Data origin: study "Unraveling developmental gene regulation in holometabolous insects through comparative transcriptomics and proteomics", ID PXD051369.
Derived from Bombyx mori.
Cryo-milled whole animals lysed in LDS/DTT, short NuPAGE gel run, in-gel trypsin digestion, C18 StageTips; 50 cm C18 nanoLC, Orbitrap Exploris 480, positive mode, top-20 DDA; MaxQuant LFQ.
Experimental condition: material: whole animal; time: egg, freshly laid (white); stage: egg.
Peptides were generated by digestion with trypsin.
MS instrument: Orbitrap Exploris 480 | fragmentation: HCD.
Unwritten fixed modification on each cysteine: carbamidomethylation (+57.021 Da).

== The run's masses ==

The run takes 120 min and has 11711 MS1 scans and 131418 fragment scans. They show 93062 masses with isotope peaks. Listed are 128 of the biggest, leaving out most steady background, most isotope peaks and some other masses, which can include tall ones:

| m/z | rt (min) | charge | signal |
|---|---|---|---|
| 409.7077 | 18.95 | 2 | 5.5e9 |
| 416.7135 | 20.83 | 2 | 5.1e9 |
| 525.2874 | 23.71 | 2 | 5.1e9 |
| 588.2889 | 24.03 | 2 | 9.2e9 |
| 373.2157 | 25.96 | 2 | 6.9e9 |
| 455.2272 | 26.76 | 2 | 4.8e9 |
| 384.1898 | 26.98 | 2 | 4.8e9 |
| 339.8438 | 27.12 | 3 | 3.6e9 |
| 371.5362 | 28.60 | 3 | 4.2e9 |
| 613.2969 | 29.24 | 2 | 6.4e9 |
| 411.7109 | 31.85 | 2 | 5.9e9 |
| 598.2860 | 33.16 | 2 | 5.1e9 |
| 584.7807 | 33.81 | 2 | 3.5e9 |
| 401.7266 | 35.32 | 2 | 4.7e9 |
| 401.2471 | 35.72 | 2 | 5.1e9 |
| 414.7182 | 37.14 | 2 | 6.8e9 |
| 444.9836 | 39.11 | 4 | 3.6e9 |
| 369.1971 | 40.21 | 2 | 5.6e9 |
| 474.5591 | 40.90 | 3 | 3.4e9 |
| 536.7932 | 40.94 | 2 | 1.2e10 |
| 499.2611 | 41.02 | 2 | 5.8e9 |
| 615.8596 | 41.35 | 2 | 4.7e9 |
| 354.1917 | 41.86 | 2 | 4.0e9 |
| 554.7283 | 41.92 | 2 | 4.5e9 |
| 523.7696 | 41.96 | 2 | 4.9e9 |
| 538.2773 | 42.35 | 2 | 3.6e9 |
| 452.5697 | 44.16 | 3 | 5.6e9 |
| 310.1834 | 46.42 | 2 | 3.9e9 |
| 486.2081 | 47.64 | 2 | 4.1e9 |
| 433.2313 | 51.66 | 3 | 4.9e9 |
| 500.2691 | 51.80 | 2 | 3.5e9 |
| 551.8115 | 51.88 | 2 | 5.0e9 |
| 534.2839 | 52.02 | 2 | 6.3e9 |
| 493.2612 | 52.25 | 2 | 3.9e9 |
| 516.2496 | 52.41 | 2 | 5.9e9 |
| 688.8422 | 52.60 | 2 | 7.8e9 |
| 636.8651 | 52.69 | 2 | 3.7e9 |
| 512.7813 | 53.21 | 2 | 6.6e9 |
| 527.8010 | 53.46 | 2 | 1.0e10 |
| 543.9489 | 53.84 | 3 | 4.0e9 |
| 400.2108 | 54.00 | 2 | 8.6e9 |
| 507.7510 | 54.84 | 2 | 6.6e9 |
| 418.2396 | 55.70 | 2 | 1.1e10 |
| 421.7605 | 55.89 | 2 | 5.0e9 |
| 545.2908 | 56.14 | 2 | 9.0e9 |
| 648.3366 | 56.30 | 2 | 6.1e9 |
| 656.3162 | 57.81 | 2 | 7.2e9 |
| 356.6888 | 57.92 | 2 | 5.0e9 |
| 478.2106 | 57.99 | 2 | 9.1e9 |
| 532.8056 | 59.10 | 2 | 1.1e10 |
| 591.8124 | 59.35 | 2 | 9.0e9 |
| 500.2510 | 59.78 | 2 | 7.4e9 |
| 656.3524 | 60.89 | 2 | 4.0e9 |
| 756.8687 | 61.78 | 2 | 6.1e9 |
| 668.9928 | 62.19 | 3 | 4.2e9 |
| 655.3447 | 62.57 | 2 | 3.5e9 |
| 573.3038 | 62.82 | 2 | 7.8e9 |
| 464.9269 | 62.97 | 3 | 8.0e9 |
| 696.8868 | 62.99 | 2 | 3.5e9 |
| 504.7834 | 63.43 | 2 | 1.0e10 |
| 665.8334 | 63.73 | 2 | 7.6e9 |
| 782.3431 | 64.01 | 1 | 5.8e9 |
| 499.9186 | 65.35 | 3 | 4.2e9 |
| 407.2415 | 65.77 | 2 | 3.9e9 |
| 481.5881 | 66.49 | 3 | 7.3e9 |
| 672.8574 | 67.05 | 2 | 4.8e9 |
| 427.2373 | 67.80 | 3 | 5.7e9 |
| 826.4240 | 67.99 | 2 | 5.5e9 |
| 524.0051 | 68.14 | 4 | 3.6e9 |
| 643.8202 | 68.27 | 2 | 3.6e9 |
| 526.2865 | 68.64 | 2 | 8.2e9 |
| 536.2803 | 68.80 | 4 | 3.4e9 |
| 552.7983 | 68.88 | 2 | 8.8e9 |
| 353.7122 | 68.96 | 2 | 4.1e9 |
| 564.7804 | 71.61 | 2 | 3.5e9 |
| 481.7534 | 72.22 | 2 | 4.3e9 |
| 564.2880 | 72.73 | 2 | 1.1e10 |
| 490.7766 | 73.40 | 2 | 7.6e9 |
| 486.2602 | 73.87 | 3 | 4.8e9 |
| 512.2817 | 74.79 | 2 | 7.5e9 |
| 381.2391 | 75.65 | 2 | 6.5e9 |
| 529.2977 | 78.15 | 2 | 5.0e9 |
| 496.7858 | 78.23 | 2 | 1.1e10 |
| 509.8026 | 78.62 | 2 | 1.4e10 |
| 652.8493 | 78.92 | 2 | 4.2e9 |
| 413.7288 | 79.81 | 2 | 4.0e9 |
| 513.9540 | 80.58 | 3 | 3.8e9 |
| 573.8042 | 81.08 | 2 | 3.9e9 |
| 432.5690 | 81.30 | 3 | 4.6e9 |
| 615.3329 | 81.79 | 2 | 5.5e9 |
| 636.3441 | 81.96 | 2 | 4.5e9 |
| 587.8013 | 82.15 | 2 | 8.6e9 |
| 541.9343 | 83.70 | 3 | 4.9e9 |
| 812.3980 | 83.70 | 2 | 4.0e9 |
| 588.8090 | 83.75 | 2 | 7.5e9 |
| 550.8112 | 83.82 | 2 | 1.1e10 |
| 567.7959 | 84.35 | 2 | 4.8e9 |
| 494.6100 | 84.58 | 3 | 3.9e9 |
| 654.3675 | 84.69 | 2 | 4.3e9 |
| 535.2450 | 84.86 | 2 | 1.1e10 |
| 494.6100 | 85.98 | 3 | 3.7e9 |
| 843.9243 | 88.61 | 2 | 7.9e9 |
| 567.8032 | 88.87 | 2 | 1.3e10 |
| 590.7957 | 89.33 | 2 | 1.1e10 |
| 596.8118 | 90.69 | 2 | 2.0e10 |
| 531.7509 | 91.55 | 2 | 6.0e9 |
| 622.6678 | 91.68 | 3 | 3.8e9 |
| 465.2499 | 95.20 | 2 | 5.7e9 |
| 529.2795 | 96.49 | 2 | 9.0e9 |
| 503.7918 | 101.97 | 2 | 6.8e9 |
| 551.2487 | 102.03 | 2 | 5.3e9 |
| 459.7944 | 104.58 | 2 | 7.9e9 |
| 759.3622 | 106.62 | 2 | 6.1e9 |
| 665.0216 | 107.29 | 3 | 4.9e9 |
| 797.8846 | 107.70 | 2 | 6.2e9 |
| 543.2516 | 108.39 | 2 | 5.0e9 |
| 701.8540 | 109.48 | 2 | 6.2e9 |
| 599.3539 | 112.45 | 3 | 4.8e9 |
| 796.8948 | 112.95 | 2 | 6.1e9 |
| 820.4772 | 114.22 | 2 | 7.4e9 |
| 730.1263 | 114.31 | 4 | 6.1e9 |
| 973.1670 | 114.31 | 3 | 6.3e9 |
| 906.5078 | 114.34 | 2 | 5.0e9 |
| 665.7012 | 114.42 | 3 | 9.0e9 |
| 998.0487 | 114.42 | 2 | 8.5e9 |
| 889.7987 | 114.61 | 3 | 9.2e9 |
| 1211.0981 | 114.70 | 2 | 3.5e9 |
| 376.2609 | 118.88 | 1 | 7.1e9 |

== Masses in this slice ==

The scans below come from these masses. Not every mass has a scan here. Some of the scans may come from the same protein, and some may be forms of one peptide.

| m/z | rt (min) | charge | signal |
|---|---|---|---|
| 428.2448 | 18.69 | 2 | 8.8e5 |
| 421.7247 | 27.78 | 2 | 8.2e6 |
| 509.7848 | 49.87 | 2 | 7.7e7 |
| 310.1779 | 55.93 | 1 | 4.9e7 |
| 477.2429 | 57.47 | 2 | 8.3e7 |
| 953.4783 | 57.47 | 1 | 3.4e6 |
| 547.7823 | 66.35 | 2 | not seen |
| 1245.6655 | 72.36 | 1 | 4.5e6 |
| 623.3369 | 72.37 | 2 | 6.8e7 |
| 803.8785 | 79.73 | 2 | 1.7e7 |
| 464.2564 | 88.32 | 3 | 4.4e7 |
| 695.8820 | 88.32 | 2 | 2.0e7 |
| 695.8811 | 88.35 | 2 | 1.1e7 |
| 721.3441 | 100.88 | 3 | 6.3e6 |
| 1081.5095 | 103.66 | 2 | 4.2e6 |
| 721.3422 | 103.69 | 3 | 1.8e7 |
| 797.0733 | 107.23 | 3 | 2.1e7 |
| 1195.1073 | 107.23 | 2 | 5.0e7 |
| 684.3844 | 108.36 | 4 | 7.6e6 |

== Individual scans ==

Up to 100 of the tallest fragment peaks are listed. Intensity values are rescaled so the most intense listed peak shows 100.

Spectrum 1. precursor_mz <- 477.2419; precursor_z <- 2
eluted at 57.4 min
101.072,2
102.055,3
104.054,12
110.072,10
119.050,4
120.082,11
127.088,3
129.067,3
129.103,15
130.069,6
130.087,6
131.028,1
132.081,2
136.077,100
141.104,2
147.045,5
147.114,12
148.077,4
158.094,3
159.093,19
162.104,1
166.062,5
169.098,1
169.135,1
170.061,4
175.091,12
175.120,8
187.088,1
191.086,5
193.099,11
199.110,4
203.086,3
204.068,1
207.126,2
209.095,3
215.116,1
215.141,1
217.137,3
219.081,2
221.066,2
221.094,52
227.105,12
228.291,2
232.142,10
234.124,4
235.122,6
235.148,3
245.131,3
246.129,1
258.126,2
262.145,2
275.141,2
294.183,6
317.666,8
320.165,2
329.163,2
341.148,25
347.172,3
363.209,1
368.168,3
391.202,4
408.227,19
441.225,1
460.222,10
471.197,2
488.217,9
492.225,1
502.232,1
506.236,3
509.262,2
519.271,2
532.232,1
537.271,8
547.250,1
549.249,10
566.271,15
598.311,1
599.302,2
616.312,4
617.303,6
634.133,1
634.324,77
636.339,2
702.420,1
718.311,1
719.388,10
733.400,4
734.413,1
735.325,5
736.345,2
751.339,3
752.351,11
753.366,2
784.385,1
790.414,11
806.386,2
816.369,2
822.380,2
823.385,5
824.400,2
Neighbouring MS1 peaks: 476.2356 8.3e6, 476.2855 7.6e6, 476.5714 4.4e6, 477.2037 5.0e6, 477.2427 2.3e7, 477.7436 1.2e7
Hits:
1. YGVPENFK, near certain, 99%
Source protein: Carboxylesterase type B domain-containing protein (A0A8R2ALI7)
Matched peaks:
mz,ion
102.055,imm(E)
120.082,imm(F)
129.103,y1-H2O
130.087,y1-NH3
136.077,imm(Y)
147.114,y1
193.099,a2
199.110,PE-CO internal
209.095,PE-H2O internal
221.094,b2
227.105,PE internal
294.183,y2
317.666,y5 2+
320.165,b3
341.148,PEN internal
391.202,y3-NH3
408.227,y3
488.217,PENF internal
537.271,y4
616.312,y5-H2O
617.303,y5-NH3
634.324,y5
733.400,y6
790.414,y7

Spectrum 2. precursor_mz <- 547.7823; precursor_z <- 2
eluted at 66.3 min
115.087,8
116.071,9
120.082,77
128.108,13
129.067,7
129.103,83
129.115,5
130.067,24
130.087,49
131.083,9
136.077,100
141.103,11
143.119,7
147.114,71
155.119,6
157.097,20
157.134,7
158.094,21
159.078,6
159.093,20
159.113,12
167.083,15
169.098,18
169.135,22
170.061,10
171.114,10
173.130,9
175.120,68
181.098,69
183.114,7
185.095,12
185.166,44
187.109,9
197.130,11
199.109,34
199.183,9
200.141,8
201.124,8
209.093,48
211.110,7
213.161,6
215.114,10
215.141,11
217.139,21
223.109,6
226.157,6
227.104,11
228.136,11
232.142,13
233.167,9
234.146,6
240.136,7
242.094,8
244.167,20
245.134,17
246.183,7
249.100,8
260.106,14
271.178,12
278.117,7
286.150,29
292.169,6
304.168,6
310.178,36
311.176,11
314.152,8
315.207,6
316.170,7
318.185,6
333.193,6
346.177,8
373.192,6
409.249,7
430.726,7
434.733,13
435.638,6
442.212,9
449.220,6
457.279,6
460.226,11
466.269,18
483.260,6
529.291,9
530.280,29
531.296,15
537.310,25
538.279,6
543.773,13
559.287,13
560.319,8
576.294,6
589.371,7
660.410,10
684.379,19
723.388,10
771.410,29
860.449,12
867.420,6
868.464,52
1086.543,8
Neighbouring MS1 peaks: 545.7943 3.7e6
Hits:
1. EPPSFAGVYK, near certain, 99%
Source protein: Carboxylesterase type B domain-containing protein (A0A8R2ALI7)
Matched peaks:
mz,ion
120.082,imm(F)
129.103,y1-H2O
130.087,y1-NH3
136.077,imm(Y)
147.114,y1
199.109,a2
209.093,b2-H2O
227.104,b2
228.136,AGV internal
292.169,y2-H2O
310.178,y2
409.249,y3
434.733,y8 2+
460.226,PSFAG internal
466.269,y4
483.260,y9 2+
537.310,y5
684.379,y6
771.410,y7
868.464,y8

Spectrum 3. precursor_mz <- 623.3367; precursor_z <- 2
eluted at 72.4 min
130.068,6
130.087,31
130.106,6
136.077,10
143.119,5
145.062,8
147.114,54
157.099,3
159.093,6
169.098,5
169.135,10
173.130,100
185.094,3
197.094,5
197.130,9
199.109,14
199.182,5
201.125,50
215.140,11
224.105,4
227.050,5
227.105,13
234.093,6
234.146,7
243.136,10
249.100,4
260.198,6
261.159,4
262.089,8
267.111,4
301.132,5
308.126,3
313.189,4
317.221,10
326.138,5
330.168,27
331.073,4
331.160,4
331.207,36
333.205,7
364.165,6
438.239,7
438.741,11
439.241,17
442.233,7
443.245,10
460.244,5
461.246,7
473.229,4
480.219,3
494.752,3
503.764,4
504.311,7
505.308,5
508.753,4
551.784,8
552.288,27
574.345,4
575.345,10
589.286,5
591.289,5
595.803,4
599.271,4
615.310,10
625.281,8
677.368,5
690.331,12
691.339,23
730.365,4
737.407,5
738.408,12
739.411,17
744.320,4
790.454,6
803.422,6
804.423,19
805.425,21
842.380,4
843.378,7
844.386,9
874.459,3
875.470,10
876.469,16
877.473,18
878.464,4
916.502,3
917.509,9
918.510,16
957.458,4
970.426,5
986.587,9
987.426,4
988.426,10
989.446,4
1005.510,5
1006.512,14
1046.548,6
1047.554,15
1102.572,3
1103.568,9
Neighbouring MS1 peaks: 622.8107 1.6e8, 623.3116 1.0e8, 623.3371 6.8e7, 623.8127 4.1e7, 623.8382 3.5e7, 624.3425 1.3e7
Hits:
1. SLELITEEPSK, near certain, 99%
Source protein: Carboxylesterase type B domain-containing protein (A0A8R2ALI7)
Matched peaks:
mz,ion
130.087,y1-NH3
147.114,y1
173.130,a2
201.125,b2
234.146,y2
313.189,y3-H2O
330.168,b3
442.233,y4-H2O
460.244,y4
473.229,ITEE internal
589.286,y5
690.331,y6
803.422,y7
916.502,y8

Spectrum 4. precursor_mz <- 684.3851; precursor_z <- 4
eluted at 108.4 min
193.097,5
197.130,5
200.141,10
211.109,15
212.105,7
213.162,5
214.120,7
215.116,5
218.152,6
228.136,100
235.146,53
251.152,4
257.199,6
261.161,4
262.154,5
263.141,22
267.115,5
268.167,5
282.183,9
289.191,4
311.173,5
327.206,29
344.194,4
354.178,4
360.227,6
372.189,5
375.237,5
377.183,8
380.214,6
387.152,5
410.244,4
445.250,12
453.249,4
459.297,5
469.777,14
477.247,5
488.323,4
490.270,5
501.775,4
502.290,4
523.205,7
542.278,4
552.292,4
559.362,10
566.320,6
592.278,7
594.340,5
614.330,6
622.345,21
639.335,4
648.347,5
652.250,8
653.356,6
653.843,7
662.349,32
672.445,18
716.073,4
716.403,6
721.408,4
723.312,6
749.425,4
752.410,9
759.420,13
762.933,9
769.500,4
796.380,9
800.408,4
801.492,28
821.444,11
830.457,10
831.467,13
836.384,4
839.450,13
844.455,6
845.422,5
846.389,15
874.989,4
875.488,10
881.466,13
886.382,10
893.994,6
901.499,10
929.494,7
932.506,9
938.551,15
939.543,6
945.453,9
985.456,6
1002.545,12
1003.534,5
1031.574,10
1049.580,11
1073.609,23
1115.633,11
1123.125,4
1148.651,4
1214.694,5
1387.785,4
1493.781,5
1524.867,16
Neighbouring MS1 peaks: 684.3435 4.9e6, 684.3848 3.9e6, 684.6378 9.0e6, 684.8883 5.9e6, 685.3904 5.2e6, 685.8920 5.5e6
Hits:
1. LNVYVGGGSLIHPNVVLTAAHYVAAAK, near certain, 99%
Source protein: Phenoloxidase-activating factor 2 (SPH1, Q8I9N4)
Matched peaks:
mz,ion
200.141,a2
211.109,b2-NH3
214.120,VGG internal
218.152,y2
228.136,b2
289.191,y3
311.173,PNV internal
327.206,b3
360.227,y4
377.183,NVY internal
380.214,y7 2+
410.244,PNVV internal
459.297,y5
490.270,b4
501.775,y10 2+
716.073,y22 3+
716.403,y22 3+ iso1
752.410,b15-NH3 2+
759.420,y7
762.933,y15 2+
830.457,y8
831.467,y16 2+
901.499,y9
1002.545,y10
1073.609,b11
1115.633,y11
1123.125,y23 2+
1214.694,y12
1524.867,y15

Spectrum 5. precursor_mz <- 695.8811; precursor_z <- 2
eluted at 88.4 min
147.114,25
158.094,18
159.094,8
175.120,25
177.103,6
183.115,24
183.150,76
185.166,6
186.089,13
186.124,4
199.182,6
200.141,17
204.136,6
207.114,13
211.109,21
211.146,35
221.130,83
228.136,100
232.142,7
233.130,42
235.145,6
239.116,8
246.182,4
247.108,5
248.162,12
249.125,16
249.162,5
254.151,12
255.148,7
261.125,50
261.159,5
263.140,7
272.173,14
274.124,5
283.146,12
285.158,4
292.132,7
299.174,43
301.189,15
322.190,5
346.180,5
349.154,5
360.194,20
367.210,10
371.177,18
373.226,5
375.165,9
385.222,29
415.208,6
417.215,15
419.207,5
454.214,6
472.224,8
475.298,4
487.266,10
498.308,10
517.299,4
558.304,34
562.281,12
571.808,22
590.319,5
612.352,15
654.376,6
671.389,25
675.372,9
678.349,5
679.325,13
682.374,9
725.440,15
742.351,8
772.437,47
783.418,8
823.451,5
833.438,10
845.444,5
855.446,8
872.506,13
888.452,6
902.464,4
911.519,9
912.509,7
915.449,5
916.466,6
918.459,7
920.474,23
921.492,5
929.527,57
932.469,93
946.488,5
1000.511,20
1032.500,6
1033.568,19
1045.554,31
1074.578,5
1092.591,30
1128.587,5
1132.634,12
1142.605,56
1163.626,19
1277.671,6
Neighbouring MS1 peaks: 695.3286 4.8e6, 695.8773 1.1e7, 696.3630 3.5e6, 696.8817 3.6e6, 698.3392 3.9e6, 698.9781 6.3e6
Hits:
1. LNAYGFLNLHTK, near certain, 99%
Source protein: Carboxylesterase type B domain-containing protein (A0A8R2ALI7)
Matched peaks:
mz,ion
147.114,y1
200.141,a2
211.109,b2-NH3
228.136,b2
248.162,y2
292.132,AYG internal
299.174,b3
349.154,NAY internal
367.210,y3-H2O
385.222,y3
498.308,y4
612.352,y5
725.440,y6
872.506,y7
911.519,y8-H2O
912.509,y8-NH3
929.527,y8
1074.578,y9-H2O
1092.591,y9
1163.626,y10
1277.671,y11
Likely co-fragmented peptide: TFPLCTIANTPR (2+, m/z 695.86): y1 175.120, b2 249.125, y2 272.173, b3 346.180, y4 487.266, y5 558.304, y6 671.389, y7 772.437, y8 932.469, y9 1045.554, y10 1142.605

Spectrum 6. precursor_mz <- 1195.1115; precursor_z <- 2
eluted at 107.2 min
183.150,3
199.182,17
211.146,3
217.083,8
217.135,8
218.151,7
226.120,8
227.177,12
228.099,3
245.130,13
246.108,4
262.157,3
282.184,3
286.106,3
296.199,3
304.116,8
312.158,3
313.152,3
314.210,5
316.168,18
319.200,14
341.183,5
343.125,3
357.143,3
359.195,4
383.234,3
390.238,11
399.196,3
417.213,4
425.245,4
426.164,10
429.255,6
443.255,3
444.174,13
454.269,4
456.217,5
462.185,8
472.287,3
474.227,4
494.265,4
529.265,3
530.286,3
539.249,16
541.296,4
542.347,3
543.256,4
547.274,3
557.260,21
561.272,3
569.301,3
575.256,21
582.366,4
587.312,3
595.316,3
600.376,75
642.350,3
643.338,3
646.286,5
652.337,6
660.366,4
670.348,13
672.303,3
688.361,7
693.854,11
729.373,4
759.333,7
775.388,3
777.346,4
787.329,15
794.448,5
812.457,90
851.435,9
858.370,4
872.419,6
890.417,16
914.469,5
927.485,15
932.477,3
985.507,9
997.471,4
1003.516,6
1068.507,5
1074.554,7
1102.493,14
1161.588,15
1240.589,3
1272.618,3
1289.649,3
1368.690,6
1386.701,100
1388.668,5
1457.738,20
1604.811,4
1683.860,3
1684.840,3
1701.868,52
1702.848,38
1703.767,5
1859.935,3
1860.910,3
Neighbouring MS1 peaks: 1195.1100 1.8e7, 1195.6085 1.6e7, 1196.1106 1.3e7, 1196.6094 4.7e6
Hits:
1. IISESGTPFAPQSFDPDPLATAK, near certain, 99%
Source protein: Carboxylesterase type B domain-containing protein (A0A8R2ALI7)
Matched peaks:
mz,ion
183.150,PL-CO internal
199.182,a2
211.146,PL internal
217.083,SE internal
217.135,PF-CO internal
218.151,y2
226.120,PQ internal
227.177,b2
228.099,SGT-H2O internal
245.130,PF internal
246.108,SGT internal
282.184,PLA internal
286.106,SES-H2O internal
296.199,b3-H2O
304.116,SES internal
313.152,PQS internal
314.210,b3
316.168,PFA internal
319.200,y3
383.234,PLAT internal
390.238,y4
425.245,b4-H2O
443.255,b4
454.269,PLATA internal
494.265,PDPLA internal
530.286,b5
569.301,b6-H2O
582.366,y6-H2O
587.312,b6
595.316,PDPLAT internal
600.376,y6
660.366,a7
670.348,b7-H2O
672.303,PQSFDP internal
688.361,b7
693.854,y13 2+
729.373,y14 2+
794.448,y8-H2O
812.457,y8
851.435,y16 2+
914.469,b9-H2O
927.485,y9
932.477,b9
985.507,b10-H2O
1003.516,b10
1074.554,y10
1161.588,y11
1272.618,y12-NH3
1289.649,y12
1368.690,y13-H2O
1386.701,y13
1457.738,y14
1604.811,y15
1683.860,y16-H2O
1684.840,y16-NH3
1701.868,y16
1859.935,y18

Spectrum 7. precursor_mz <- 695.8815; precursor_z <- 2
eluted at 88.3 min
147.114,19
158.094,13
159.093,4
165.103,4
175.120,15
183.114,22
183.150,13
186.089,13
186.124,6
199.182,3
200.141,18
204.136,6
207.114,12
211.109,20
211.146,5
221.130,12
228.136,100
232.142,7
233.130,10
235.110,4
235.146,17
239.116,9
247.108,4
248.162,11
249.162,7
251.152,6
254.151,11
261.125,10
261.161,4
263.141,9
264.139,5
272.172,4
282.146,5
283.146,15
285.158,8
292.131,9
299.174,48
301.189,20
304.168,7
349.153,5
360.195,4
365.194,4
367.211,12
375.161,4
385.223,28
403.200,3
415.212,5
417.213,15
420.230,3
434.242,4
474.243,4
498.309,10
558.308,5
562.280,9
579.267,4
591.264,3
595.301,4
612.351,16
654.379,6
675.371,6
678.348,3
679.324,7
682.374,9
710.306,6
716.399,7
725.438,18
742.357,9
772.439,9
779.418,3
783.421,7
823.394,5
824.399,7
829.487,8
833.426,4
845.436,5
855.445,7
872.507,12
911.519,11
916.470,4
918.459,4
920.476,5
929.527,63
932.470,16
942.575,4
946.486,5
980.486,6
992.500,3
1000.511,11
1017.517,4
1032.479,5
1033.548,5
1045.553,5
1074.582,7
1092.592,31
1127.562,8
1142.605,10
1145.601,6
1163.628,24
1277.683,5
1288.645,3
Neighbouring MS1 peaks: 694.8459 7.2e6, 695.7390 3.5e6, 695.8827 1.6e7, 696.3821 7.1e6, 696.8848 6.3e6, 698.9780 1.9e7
The same precursor as scan 5 and at about the same time. Shared peaks include scan 5's y4, y5, y6, y7, y8, y9, y10 and y11.
Hits:
1. LNAYGFLNLHTK, near certain, 99%
Source protein: Carboxylesterase type B domain-containing protein (A0A8R2ALI7)
Matched peaks:
mz,ion
147.114,y1
158.094,NA-CO internal
186.089,NA internal
200.141,a2
207.114,AY-CO internal
211.109,b2-NH3
228.136,b2
235.110,AY internal
239.116,HT internal
248.162,y2
251.152,LH internal
261.161,FL internal
282.146,b3-NH3
292.131,AYG internal
299.174,b3
349.153,NAY internal
365.194,NLH internal
367.211,y3-H2O
385.223,y3
498.309,y4
612.351,y5
725.438,y6
779.418,b7
872.507,y7
911.519,y8-H2O
929.527,y8
1074.582,y9-H2O
1092.592,y9
1163.628,y10
1277.683,y11
Likely co-fragmented peptide: TFPLCTIANTPR (2+, m/z 695.86): y1 175.120, y2 272.172, y5 558.308, y7 772.439, b7 833.426, y8 932.470, y9 1045.553, y10 1142.605

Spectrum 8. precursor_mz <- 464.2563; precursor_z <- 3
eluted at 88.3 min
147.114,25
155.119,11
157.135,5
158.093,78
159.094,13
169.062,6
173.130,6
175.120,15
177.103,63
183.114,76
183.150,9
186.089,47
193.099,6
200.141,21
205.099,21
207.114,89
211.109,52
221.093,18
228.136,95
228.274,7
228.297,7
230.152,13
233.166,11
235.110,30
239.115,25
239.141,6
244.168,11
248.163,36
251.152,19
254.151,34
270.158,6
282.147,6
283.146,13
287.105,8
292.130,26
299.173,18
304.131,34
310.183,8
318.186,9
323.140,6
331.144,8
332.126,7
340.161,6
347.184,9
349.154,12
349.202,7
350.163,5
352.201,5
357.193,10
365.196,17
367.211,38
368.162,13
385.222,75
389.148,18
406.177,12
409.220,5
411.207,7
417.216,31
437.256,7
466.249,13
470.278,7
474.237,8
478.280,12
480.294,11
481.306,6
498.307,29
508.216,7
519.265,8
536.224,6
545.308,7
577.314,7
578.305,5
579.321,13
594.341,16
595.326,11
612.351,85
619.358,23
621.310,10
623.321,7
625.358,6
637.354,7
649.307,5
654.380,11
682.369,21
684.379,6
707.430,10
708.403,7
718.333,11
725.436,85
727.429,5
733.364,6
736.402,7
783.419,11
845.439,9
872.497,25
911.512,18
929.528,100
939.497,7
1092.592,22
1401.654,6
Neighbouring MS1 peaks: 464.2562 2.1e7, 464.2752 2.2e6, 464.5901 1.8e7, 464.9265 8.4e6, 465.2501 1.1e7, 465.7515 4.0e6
The same neutral mass as scan 5, in a different charge state and at about the same time. Recurring here: scan 5's y2, y3, y4, y5, y6, y7, y8 and y9.
Hits:
1. LNAYGFLNLHTK, near certain, 99%
Source protein: Carboxylesterase type B domain-containing protein (A0A8R2ALI7)
Matched peaks:
mz,ion
147.114,y1
158.093,NA-CO internal
177.103,GF-CO internal
186.089,NA internal
193.099,YG-CO internal
200.141,a2
205.099,GF internal
207.114,AY-CO internal
211.109,b2-NH3
221.093,YG internal
228.136,b2
230.152,y2-H2O
235.110,AY internal
239.115,HT internal
248.163,y2
251.152,LH internal
282.147,b3-NH3
292.130,AYG internal
299.173,b3
318.186,GFL internal
349.154,NAY internal
352.201,LHT internal
365.196,NLH internal
367.211,y3-H2O
368.162,YGF internal
385.222,y3
406.177,NAYG internal
478.280,LNLH internal
480.294,y4-H2O
498.307,y4
519.265,b5
594.341,y5-H2O
595.326,y5-NH3
612.351,y5
649.307,b6-NH3
707.430,y6-H2O
708.403,y6-NH3
725.436,y6
872.497,y7
911.512,y8-H2O
929.528,y8
1092.592,y9

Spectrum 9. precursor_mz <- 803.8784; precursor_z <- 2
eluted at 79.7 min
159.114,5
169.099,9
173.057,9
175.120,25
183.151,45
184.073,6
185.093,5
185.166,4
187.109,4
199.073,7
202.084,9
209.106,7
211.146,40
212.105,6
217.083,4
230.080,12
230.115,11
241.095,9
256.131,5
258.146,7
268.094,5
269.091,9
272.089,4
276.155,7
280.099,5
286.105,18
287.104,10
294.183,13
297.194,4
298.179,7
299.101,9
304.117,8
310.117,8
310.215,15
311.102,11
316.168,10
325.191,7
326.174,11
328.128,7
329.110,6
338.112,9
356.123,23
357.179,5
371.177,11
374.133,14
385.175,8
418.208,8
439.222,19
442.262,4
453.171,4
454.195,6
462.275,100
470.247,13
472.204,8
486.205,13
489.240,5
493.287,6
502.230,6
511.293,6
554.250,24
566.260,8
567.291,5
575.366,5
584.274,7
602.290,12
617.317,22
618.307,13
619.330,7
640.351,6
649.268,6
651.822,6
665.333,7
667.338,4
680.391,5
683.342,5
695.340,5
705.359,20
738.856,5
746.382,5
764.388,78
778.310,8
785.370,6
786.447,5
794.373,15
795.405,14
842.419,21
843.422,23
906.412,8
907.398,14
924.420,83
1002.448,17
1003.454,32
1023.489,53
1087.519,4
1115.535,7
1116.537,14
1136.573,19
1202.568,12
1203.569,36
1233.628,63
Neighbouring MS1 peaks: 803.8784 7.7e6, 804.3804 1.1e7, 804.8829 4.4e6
Hits:
1. GDGGSPLVCPIDYEK, near certain, 99%
Source protein: Phenoloxidase-activating factor 2 (SPH1, Q8I9N4)
Matched peaks:
mz,ion
173.057,b2
202.084,a3
230.080,b3
258.146,y2-H2O
269.091,b4-H2O
276.155,y2
287.104,b4
298.179,SPL internal
310.215,PLV internal
326.174,PID internal
356.123,b5-H2O
371.177,CPI internal
374.133,b5
439.222,y3
470.247,PLVC internal
486.205,CPID internal
489.240,PIDY internal
554.250,y4
566.260,b7-H2O
584.274,b7
617.317,y10 2+
651.822,y11-H2O 2+
665.333,b8-H2O
667.338,y5
683.342,b8
746.382,y6-H2O
764.388,y6
906.412,y7-H2O
907.398,y7-NH3
924.420,y7
1023.489,y8
1136.573,y9
1233.628,y10

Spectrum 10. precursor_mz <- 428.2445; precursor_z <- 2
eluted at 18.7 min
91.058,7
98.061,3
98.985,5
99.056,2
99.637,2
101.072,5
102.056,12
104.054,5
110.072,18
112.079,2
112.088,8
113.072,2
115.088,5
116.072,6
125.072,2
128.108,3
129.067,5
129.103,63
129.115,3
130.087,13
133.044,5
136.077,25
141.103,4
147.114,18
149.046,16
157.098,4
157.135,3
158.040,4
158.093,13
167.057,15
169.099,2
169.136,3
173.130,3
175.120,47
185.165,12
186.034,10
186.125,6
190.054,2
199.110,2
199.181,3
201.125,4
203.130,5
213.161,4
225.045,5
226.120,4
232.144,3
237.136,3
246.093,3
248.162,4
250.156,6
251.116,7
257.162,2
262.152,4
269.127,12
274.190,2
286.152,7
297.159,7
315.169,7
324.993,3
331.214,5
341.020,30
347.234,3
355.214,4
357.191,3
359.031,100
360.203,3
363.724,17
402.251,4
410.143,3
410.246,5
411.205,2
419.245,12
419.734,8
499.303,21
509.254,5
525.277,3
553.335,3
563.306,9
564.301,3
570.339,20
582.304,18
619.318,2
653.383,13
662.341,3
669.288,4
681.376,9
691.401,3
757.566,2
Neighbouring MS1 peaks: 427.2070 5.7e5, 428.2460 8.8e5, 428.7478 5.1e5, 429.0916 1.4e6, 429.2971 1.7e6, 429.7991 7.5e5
Hits:
1. ERAPAGVR, near certain, 99%
Source protein: Phenoloxidase-activating factor 2 (SPH1, Q8I9N4)
Matched peaks:
mz,ion
102.056,a1
112.088,imm(R-NH3)
129.115,imm(R)
158.093,y1-NH3
175.120,y1
226.120,PAG internal
250.156,y5 2+
257.162,y2-NH3
269.127,b2-NH3
274.190,y2
286.152,b2
297.159,APAG internal
331.214,y3
355.214,y7-NH3 2+
357.191,b3
363.724,y7 2+
402.251,y4
419.245,precursor-H2O 2+
419.734,precursor-NH3 2+
499.303,y5
525.277,b5
564.301,b6-H2O
570.339,y6
582.304,b6
653.383,a7
681.376,b7

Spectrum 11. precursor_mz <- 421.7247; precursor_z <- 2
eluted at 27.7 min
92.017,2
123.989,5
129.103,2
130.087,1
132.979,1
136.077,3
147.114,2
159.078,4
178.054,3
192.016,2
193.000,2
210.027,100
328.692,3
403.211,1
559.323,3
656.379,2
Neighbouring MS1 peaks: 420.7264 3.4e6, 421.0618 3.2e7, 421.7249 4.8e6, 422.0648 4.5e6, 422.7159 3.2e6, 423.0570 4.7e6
Hits:
1. DAPGNAGLK, very likely, 90%
Source protein: Carboxylesterase type B domain-containing protein (A0A8R2ALI7)
Matched peaks:
mz,ion
129.103,y1-H2O
130.087,y1-NH3
147.114,y1
159.078,a2
328.692,y7 2+
559.323,y6
656.379,y7

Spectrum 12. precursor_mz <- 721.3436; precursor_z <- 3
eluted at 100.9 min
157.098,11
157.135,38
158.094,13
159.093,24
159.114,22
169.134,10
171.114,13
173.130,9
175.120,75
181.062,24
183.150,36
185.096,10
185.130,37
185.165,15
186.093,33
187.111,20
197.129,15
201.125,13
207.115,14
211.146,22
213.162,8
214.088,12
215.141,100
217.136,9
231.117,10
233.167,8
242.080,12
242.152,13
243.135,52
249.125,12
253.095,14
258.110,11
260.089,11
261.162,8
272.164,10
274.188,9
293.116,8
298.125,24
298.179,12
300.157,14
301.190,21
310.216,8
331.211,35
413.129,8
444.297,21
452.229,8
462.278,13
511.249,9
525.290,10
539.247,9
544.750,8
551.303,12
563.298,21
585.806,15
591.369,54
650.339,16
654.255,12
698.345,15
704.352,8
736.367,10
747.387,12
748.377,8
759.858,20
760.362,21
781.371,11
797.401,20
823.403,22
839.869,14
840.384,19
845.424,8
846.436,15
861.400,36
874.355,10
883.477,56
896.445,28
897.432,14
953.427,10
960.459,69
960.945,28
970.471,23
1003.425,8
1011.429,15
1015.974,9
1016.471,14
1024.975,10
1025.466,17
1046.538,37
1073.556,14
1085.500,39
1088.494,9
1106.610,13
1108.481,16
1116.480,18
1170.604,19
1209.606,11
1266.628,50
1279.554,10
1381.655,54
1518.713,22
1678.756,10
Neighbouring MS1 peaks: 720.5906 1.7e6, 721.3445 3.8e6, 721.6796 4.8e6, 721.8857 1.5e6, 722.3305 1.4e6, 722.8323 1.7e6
Hits:
1. IEGALCHN(+0.98)GYYYEFLGVR, near certain, 99%
Source protein: Carboxylesterase type B domain-containing protein (A0A8R2ALI7)
Matched peaks:
mz,ion
157.098,GV internal
157.135,AL-CO internal
158.094,y1-NH3
171.114,LG internal
175.120,y1
185.130,AL internal
215.141,a2
233.167,FL-CO internal
242.152,GAL internal
243.135,b2
253.095,HN(+0.98) internal
258.110,EGA internal
261.162,FL internal
272.164,a3
274.188,y2
293.116,YE internal
300.157,b3
331.211,y3
413.129,CHN(+0.98) internal
444.297,y4
591.369,y5
759.858,y12 2+
760.362,y12 2+ iso1
781.371,b7
839.869,y13 2+
883.477,y7
953.427,b9
960.459,y16 2+
1015.974,y17-H2O 2+
1016.471,y17-NH3 2+
1024.975,y17 2+
1046.538,y8
1088.494,a10
1116.480,b10
1209.606,y9
1266.628,y10
1279.554,b11
1381.655,y11
1518.713,y12
1678.756,y13

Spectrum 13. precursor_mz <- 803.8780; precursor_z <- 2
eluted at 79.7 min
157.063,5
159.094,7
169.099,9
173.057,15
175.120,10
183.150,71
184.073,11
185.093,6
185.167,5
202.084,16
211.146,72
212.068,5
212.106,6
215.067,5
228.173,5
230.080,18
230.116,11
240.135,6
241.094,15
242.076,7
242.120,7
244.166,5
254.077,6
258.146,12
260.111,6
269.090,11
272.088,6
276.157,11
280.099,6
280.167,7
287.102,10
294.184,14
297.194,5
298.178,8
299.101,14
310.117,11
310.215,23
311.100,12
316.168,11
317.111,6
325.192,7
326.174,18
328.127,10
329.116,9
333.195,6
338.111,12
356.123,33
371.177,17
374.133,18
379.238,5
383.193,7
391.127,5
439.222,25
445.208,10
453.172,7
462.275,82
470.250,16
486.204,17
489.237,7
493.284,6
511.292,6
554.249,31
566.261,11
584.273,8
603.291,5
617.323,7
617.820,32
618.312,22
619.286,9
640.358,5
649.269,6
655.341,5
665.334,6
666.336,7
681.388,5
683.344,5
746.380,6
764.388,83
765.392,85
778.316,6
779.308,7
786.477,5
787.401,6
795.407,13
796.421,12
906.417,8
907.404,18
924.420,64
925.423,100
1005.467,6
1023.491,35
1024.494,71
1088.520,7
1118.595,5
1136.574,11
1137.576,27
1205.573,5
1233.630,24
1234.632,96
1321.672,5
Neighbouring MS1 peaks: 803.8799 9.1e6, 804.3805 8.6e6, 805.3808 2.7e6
Same precursor as scan 9 and at about the same time. Shared peaks include scan 9's y3, y4, y6, y7, y8, y9, y10 and y10 2+.
Hits:
1. GDGGSPLVCPIDYEK, near certain, 99%
Source protein: Phenoloxidase-activating factor 2 (SPH1, Q8I9N4)
Matched peaks:
mz,ion
173.057,b2
202.084,a3
212.068,b3-H2O
230.080,b3
258.146,y2-H2O
269.090,b4-H2O
276.157,y2
280.167,SPL-H2O internal
287.102,b4
298.178,SPL internal
310.215,PLV internal
317.111,DGGS internal
326.174,PID internal
356.123,b5-H2O
371.177,CPI internal
374.133,b5
439.222,y3
453.172,b6-H2O
470.250,PLVC internal
486.204,CPID internal
489.237,PIDY internal
554.249,y4
566.261,b7-H2O
584.273,b7
617.323,y10 2+
665.334,b8-H2O
683.344,b8
746.380,y6-H2O
764.388,y6
906.417,y7-H2O
907.404,y7-NH3
924.420,y7
1023.491,y8
1136.574,y9
1233.630,y10

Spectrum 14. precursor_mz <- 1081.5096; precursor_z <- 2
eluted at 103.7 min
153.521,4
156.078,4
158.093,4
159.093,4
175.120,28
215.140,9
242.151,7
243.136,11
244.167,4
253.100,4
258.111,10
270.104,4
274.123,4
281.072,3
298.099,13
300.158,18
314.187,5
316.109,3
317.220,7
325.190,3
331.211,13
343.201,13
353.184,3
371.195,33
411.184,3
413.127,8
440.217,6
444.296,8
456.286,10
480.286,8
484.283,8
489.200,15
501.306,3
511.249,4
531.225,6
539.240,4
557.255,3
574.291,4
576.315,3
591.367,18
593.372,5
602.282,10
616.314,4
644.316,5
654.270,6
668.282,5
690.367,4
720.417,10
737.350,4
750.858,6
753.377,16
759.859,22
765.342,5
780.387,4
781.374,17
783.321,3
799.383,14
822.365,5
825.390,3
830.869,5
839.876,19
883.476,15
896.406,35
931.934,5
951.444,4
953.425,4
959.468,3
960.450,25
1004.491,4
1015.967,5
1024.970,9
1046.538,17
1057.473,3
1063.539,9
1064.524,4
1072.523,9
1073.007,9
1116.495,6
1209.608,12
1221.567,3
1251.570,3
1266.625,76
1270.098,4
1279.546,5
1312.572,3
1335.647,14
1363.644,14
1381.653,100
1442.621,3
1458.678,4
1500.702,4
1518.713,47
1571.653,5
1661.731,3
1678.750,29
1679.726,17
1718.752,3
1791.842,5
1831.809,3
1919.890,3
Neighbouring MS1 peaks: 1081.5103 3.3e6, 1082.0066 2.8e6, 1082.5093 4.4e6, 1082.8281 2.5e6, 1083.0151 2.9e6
The same neutral mass as scan 12, at another charge, but 3 min later. Recurring here: that scan's y10, y11, y12, y12 2+, y13, y13 2+, y16 2+ and y17 2+.
Hits:
1. IEGALCHN(+0.98)GYYYEFLGVR, near certain, 99%
Source protein: Carboxylesterase type B domain-containing protein (A0A8R2ALI7)
Matched peaks:
mz,ion
158.093,y1-NH3
175.120,y1
215.140,a2
242.151,GAL internal
243.136,b2
258.111,EGA internal
270.104,CH-CO internal
274.123,LC internal
298.099,CH internal
300.158,b3
314.187,y3-NH3
331.211,y3
343.201,a4
353.184,b4-H2O
371.195,b4
411.184,LCH internal
413.127,CHN(+0.98) internal
444.296,y4
456.286,a5
484.283,b5
591.367,y5
616.314,a6
644.316,b6
720.417,y6
750.858,y12-H2O 2+
753.377,a7
759.859,y12 2+
781.374,b7
830.869,y13-H2O 2+
839.876,y13 2+
883.476,y7
896.406,b8
931.934,y15 2+
951.444,y16-H2O 2+
953.425,b9
960.450,y16 2+
1015.967,y17-H2O 2+
1024.970,y17 2+
1046.538,y8
1073.007,precursor-NH3 2+
1116.495,b10
1209.608,y9
1266.625,y10
1279.546,b11
1363.644,y11-H2O
1381.653,y11
1442.621,b12
1500.702,y12-H2O
1518.713,y12
1571.653,b13
1661.731,y13-NH3
1678.750,y13
1718.752,b14
1791.842,y14
1831.809,b15
1919.890,y16

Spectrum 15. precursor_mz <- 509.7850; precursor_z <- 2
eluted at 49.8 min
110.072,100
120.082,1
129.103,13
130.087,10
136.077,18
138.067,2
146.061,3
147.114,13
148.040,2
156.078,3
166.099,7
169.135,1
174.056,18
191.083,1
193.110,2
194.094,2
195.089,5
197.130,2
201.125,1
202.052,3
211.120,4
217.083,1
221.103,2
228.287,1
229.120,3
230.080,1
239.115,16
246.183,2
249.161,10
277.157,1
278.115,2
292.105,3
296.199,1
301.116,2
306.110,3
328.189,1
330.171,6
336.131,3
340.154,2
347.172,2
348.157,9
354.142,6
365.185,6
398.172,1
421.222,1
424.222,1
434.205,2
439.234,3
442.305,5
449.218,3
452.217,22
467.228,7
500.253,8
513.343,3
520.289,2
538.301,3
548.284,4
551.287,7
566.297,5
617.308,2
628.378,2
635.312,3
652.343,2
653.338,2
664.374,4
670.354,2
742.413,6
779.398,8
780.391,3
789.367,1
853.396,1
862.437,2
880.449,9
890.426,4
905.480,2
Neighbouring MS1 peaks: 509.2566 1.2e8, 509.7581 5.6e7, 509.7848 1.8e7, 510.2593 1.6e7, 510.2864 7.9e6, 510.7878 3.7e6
Hits:
1. LYNDAPVVK, near certain, 99%
Source protein: Carboxylesterase type B domain-containing protein (A0A8R2ALI7)
Matched peaks:
mz,ion
129.103,y1-H2O
130.087,y1-NH3
136.077,imm(Y)
147.114,y1
246.183,y2
249.161,a2
277.157,b2
442.305,y4
513.343,y5
628.378,y6
742.413,y7
905.480,y8

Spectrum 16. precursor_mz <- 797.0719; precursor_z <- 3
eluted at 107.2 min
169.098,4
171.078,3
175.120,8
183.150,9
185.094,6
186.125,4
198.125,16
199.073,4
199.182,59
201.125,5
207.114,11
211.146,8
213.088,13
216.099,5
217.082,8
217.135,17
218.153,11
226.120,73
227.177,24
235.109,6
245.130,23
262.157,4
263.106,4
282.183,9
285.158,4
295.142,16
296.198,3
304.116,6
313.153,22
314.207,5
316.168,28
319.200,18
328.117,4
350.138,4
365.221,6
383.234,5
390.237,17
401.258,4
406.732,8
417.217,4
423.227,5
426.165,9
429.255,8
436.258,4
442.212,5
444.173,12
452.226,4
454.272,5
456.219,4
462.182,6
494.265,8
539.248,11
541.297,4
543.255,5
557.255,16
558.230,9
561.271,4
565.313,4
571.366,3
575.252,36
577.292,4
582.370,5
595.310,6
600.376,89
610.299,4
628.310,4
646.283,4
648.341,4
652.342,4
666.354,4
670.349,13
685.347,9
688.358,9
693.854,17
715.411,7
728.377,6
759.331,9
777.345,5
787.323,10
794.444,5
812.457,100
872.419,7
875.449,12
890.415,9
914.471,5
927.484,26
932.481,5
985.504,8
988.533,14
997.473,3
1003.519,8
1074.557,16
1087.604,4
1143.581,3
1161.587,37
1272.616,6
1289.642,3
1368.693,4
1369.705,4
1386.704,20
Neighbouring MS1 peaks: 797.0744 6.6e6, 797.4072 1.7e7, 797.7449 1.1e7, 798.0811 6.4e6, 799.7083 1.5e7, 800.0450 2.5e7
The same neutral mass as scan 6, in a different charge state and at about the same time. The peaks in common include scan 6's y6, y8, y9, y10, y11, y12, y13 and y13 2+.
Hits:
1. IISESGTPFAPQSFDPDPLATAK, near certain, 99%
Source protein: Carboxylesterase type B domain-containing protein (A0A8R2ALI7)
Matched peaks:
mz,ion
169.098,AP internal
183.150,PL-CO internal
185.094,DP-CO internal
198.125,PQ-CO internal
199.073,SE-H2O internal
199.182,a2
201.125,y2-NH3
207.114,SF-CO internal
211.146,PL internal
213.088,DP internal
216.099,QS internal
217.082,SE internal
217.135,PF-CO internal
218.153,y2
226.120,PQ internal
227.177,b2
235.109,SF internal
245.130,PF internal
263.106,FD internal
282.183,PLA internal
295.142,PQS-H2O internal
296.198,b3-H2O
304.116,SES internal
313.153,PQS internal
314.207,b3
316.168,PFA internal
319.200,y3
328.117,DPD internal
350.138,SFD internal
383.234,PLAT internal
390.237,y4
406.732,y8 2+
417.217,TPFA internal
423.227,PDPL internal
454.272,PLATA internal
494.265,PDPLA internal
575.252,PQSFD internal
582.370,y6-H2O
595.310,PDPLAT internal
600.376,y6
628.310,PFAPQS internal
670.349,b7-H2O
685.347,y13-NH3 2+
688.358,b7
693.854,y13 2+
715.411,y7
794.444,y8-H2O
812.457,y8
914.471,b9-H2O
927.484,y9
932.481,b9
985.504,b10-H2O
1003.519,b10
1074.557,y10
1143.581,y11-H2O
1161.587,y11
1272.616,y12-NH3
1289.642,y12
1368.693,y13-H2O
1369.705,y13-H2O iso1
1386.704,y13
Likely co-fragmented peptide: YDNDVLFYIYNR (2+, m/z 797.88): y1 175.120, y3 452.226, y4 565.313, y5 728.377, y6 875.449, y7 988.533, y8 1087.604

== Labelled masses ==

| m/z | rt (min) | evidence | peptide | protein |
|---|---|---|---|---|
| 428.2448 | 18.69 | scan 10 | ERAPAGVR | SPH1 |
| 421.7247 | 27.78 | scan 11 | DAPGNAGLK | Carboxylesterase type B domain-containing protein (A0A8R2ALI7) |
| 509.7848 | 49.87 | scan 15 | LYNDAPVVK | Carboxylesterase type B domain-containing protein (A0A8R2ALI7) |
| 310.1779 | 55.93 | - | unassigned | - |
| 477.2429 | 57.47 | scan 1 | YGVPENFK | Carboxylesterase type B domain-containing protein (A0A8R2ALI7) |
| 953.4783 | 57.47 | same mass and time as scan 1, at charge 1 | YGVPENFK | Carboxylesterase type B domain-containing protein (A0A8R2ALI7) |
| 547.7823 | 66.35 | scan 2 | EPPSFAGVYK | Carboxylesterase type B domain-containing protein (A0A8R2ALI7) |
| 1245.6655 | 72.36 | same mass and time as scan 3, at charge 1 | SLELITEEPSK | Carboxylesterase type B domain-containing protein (A0A8R2ALI7) |
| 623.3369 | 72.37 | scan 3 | SLELITEEPSK | Carboxylesterase type B domain-containing protein (A0A8R2ALI7) |
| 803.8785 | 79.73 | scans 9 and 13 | GDGGSPLVCPIDYEK | SPH1 |
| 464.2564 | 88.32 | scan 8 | LNAYGFLNLHTK | Carboxylesterase type B domain-containing protein (A0A8R2ALI7) |
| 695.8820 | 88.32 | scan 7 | LNAYGFLNLHTK | Carboxylesterase type B domain-containing protein (A0A8R2ALI7) |
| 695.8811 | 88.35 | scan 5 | LNAYGFLNLHTK | Carboxylesterase type B domain-containing protein (A0A8R2ALI7) |
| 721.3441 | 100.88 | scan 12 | IEGALCHN(+0.98)GYYYEFLGVR | Carboxylesterase type B domain-containing protein (A0A8R2ALI7) |
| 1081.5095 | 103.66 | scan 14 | IEGALCHN(+0.98)GYYYEFLGVR | Carboxylesterase type B domain-containing protein (A0A8R2ALI7) |
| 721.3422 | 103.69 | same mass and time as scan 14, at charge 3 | IEGALCHN(+0.98)GYYYEFLGVR | Carboxylesterase type B domain-containing protein (A0A8R2ALI7) |
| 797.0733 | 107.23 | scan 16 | IISESGTPFAPQSFDPDPLATAK | Carboxylesterase type B domain-containing protein (A0A8R2ALI7) |
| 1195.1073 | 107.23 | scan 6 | IISESGTPFAPQSFDPDPLATAK | Carboxylesterase type B domain-containing protein (A0A8R2ALI7) |
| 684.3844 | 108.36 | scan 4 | LNVYVGGGSLIHPNVVLTAAHYVAAAK | SPH1 |

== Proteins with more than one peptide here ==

- Scans 1, 2, 3, 5, 6, 7, 8, 11, 12, 14, 15 and 16: 8 peptides of Carboxylesterase type B domain-containing protein (A0A8R2ALI7). These scans cover residues 32-57, 61-70, 152-172, 223-245, 250-260 and 264-272 of its 535 residues.
- Scans 4, 9, 10 and 13: 3 peptides of Phenoloxidase-activating factor 2 (SPH1, Q8I9N4). These scans cover residues 188-214, 282-289 and 356-370 of its 420 residues.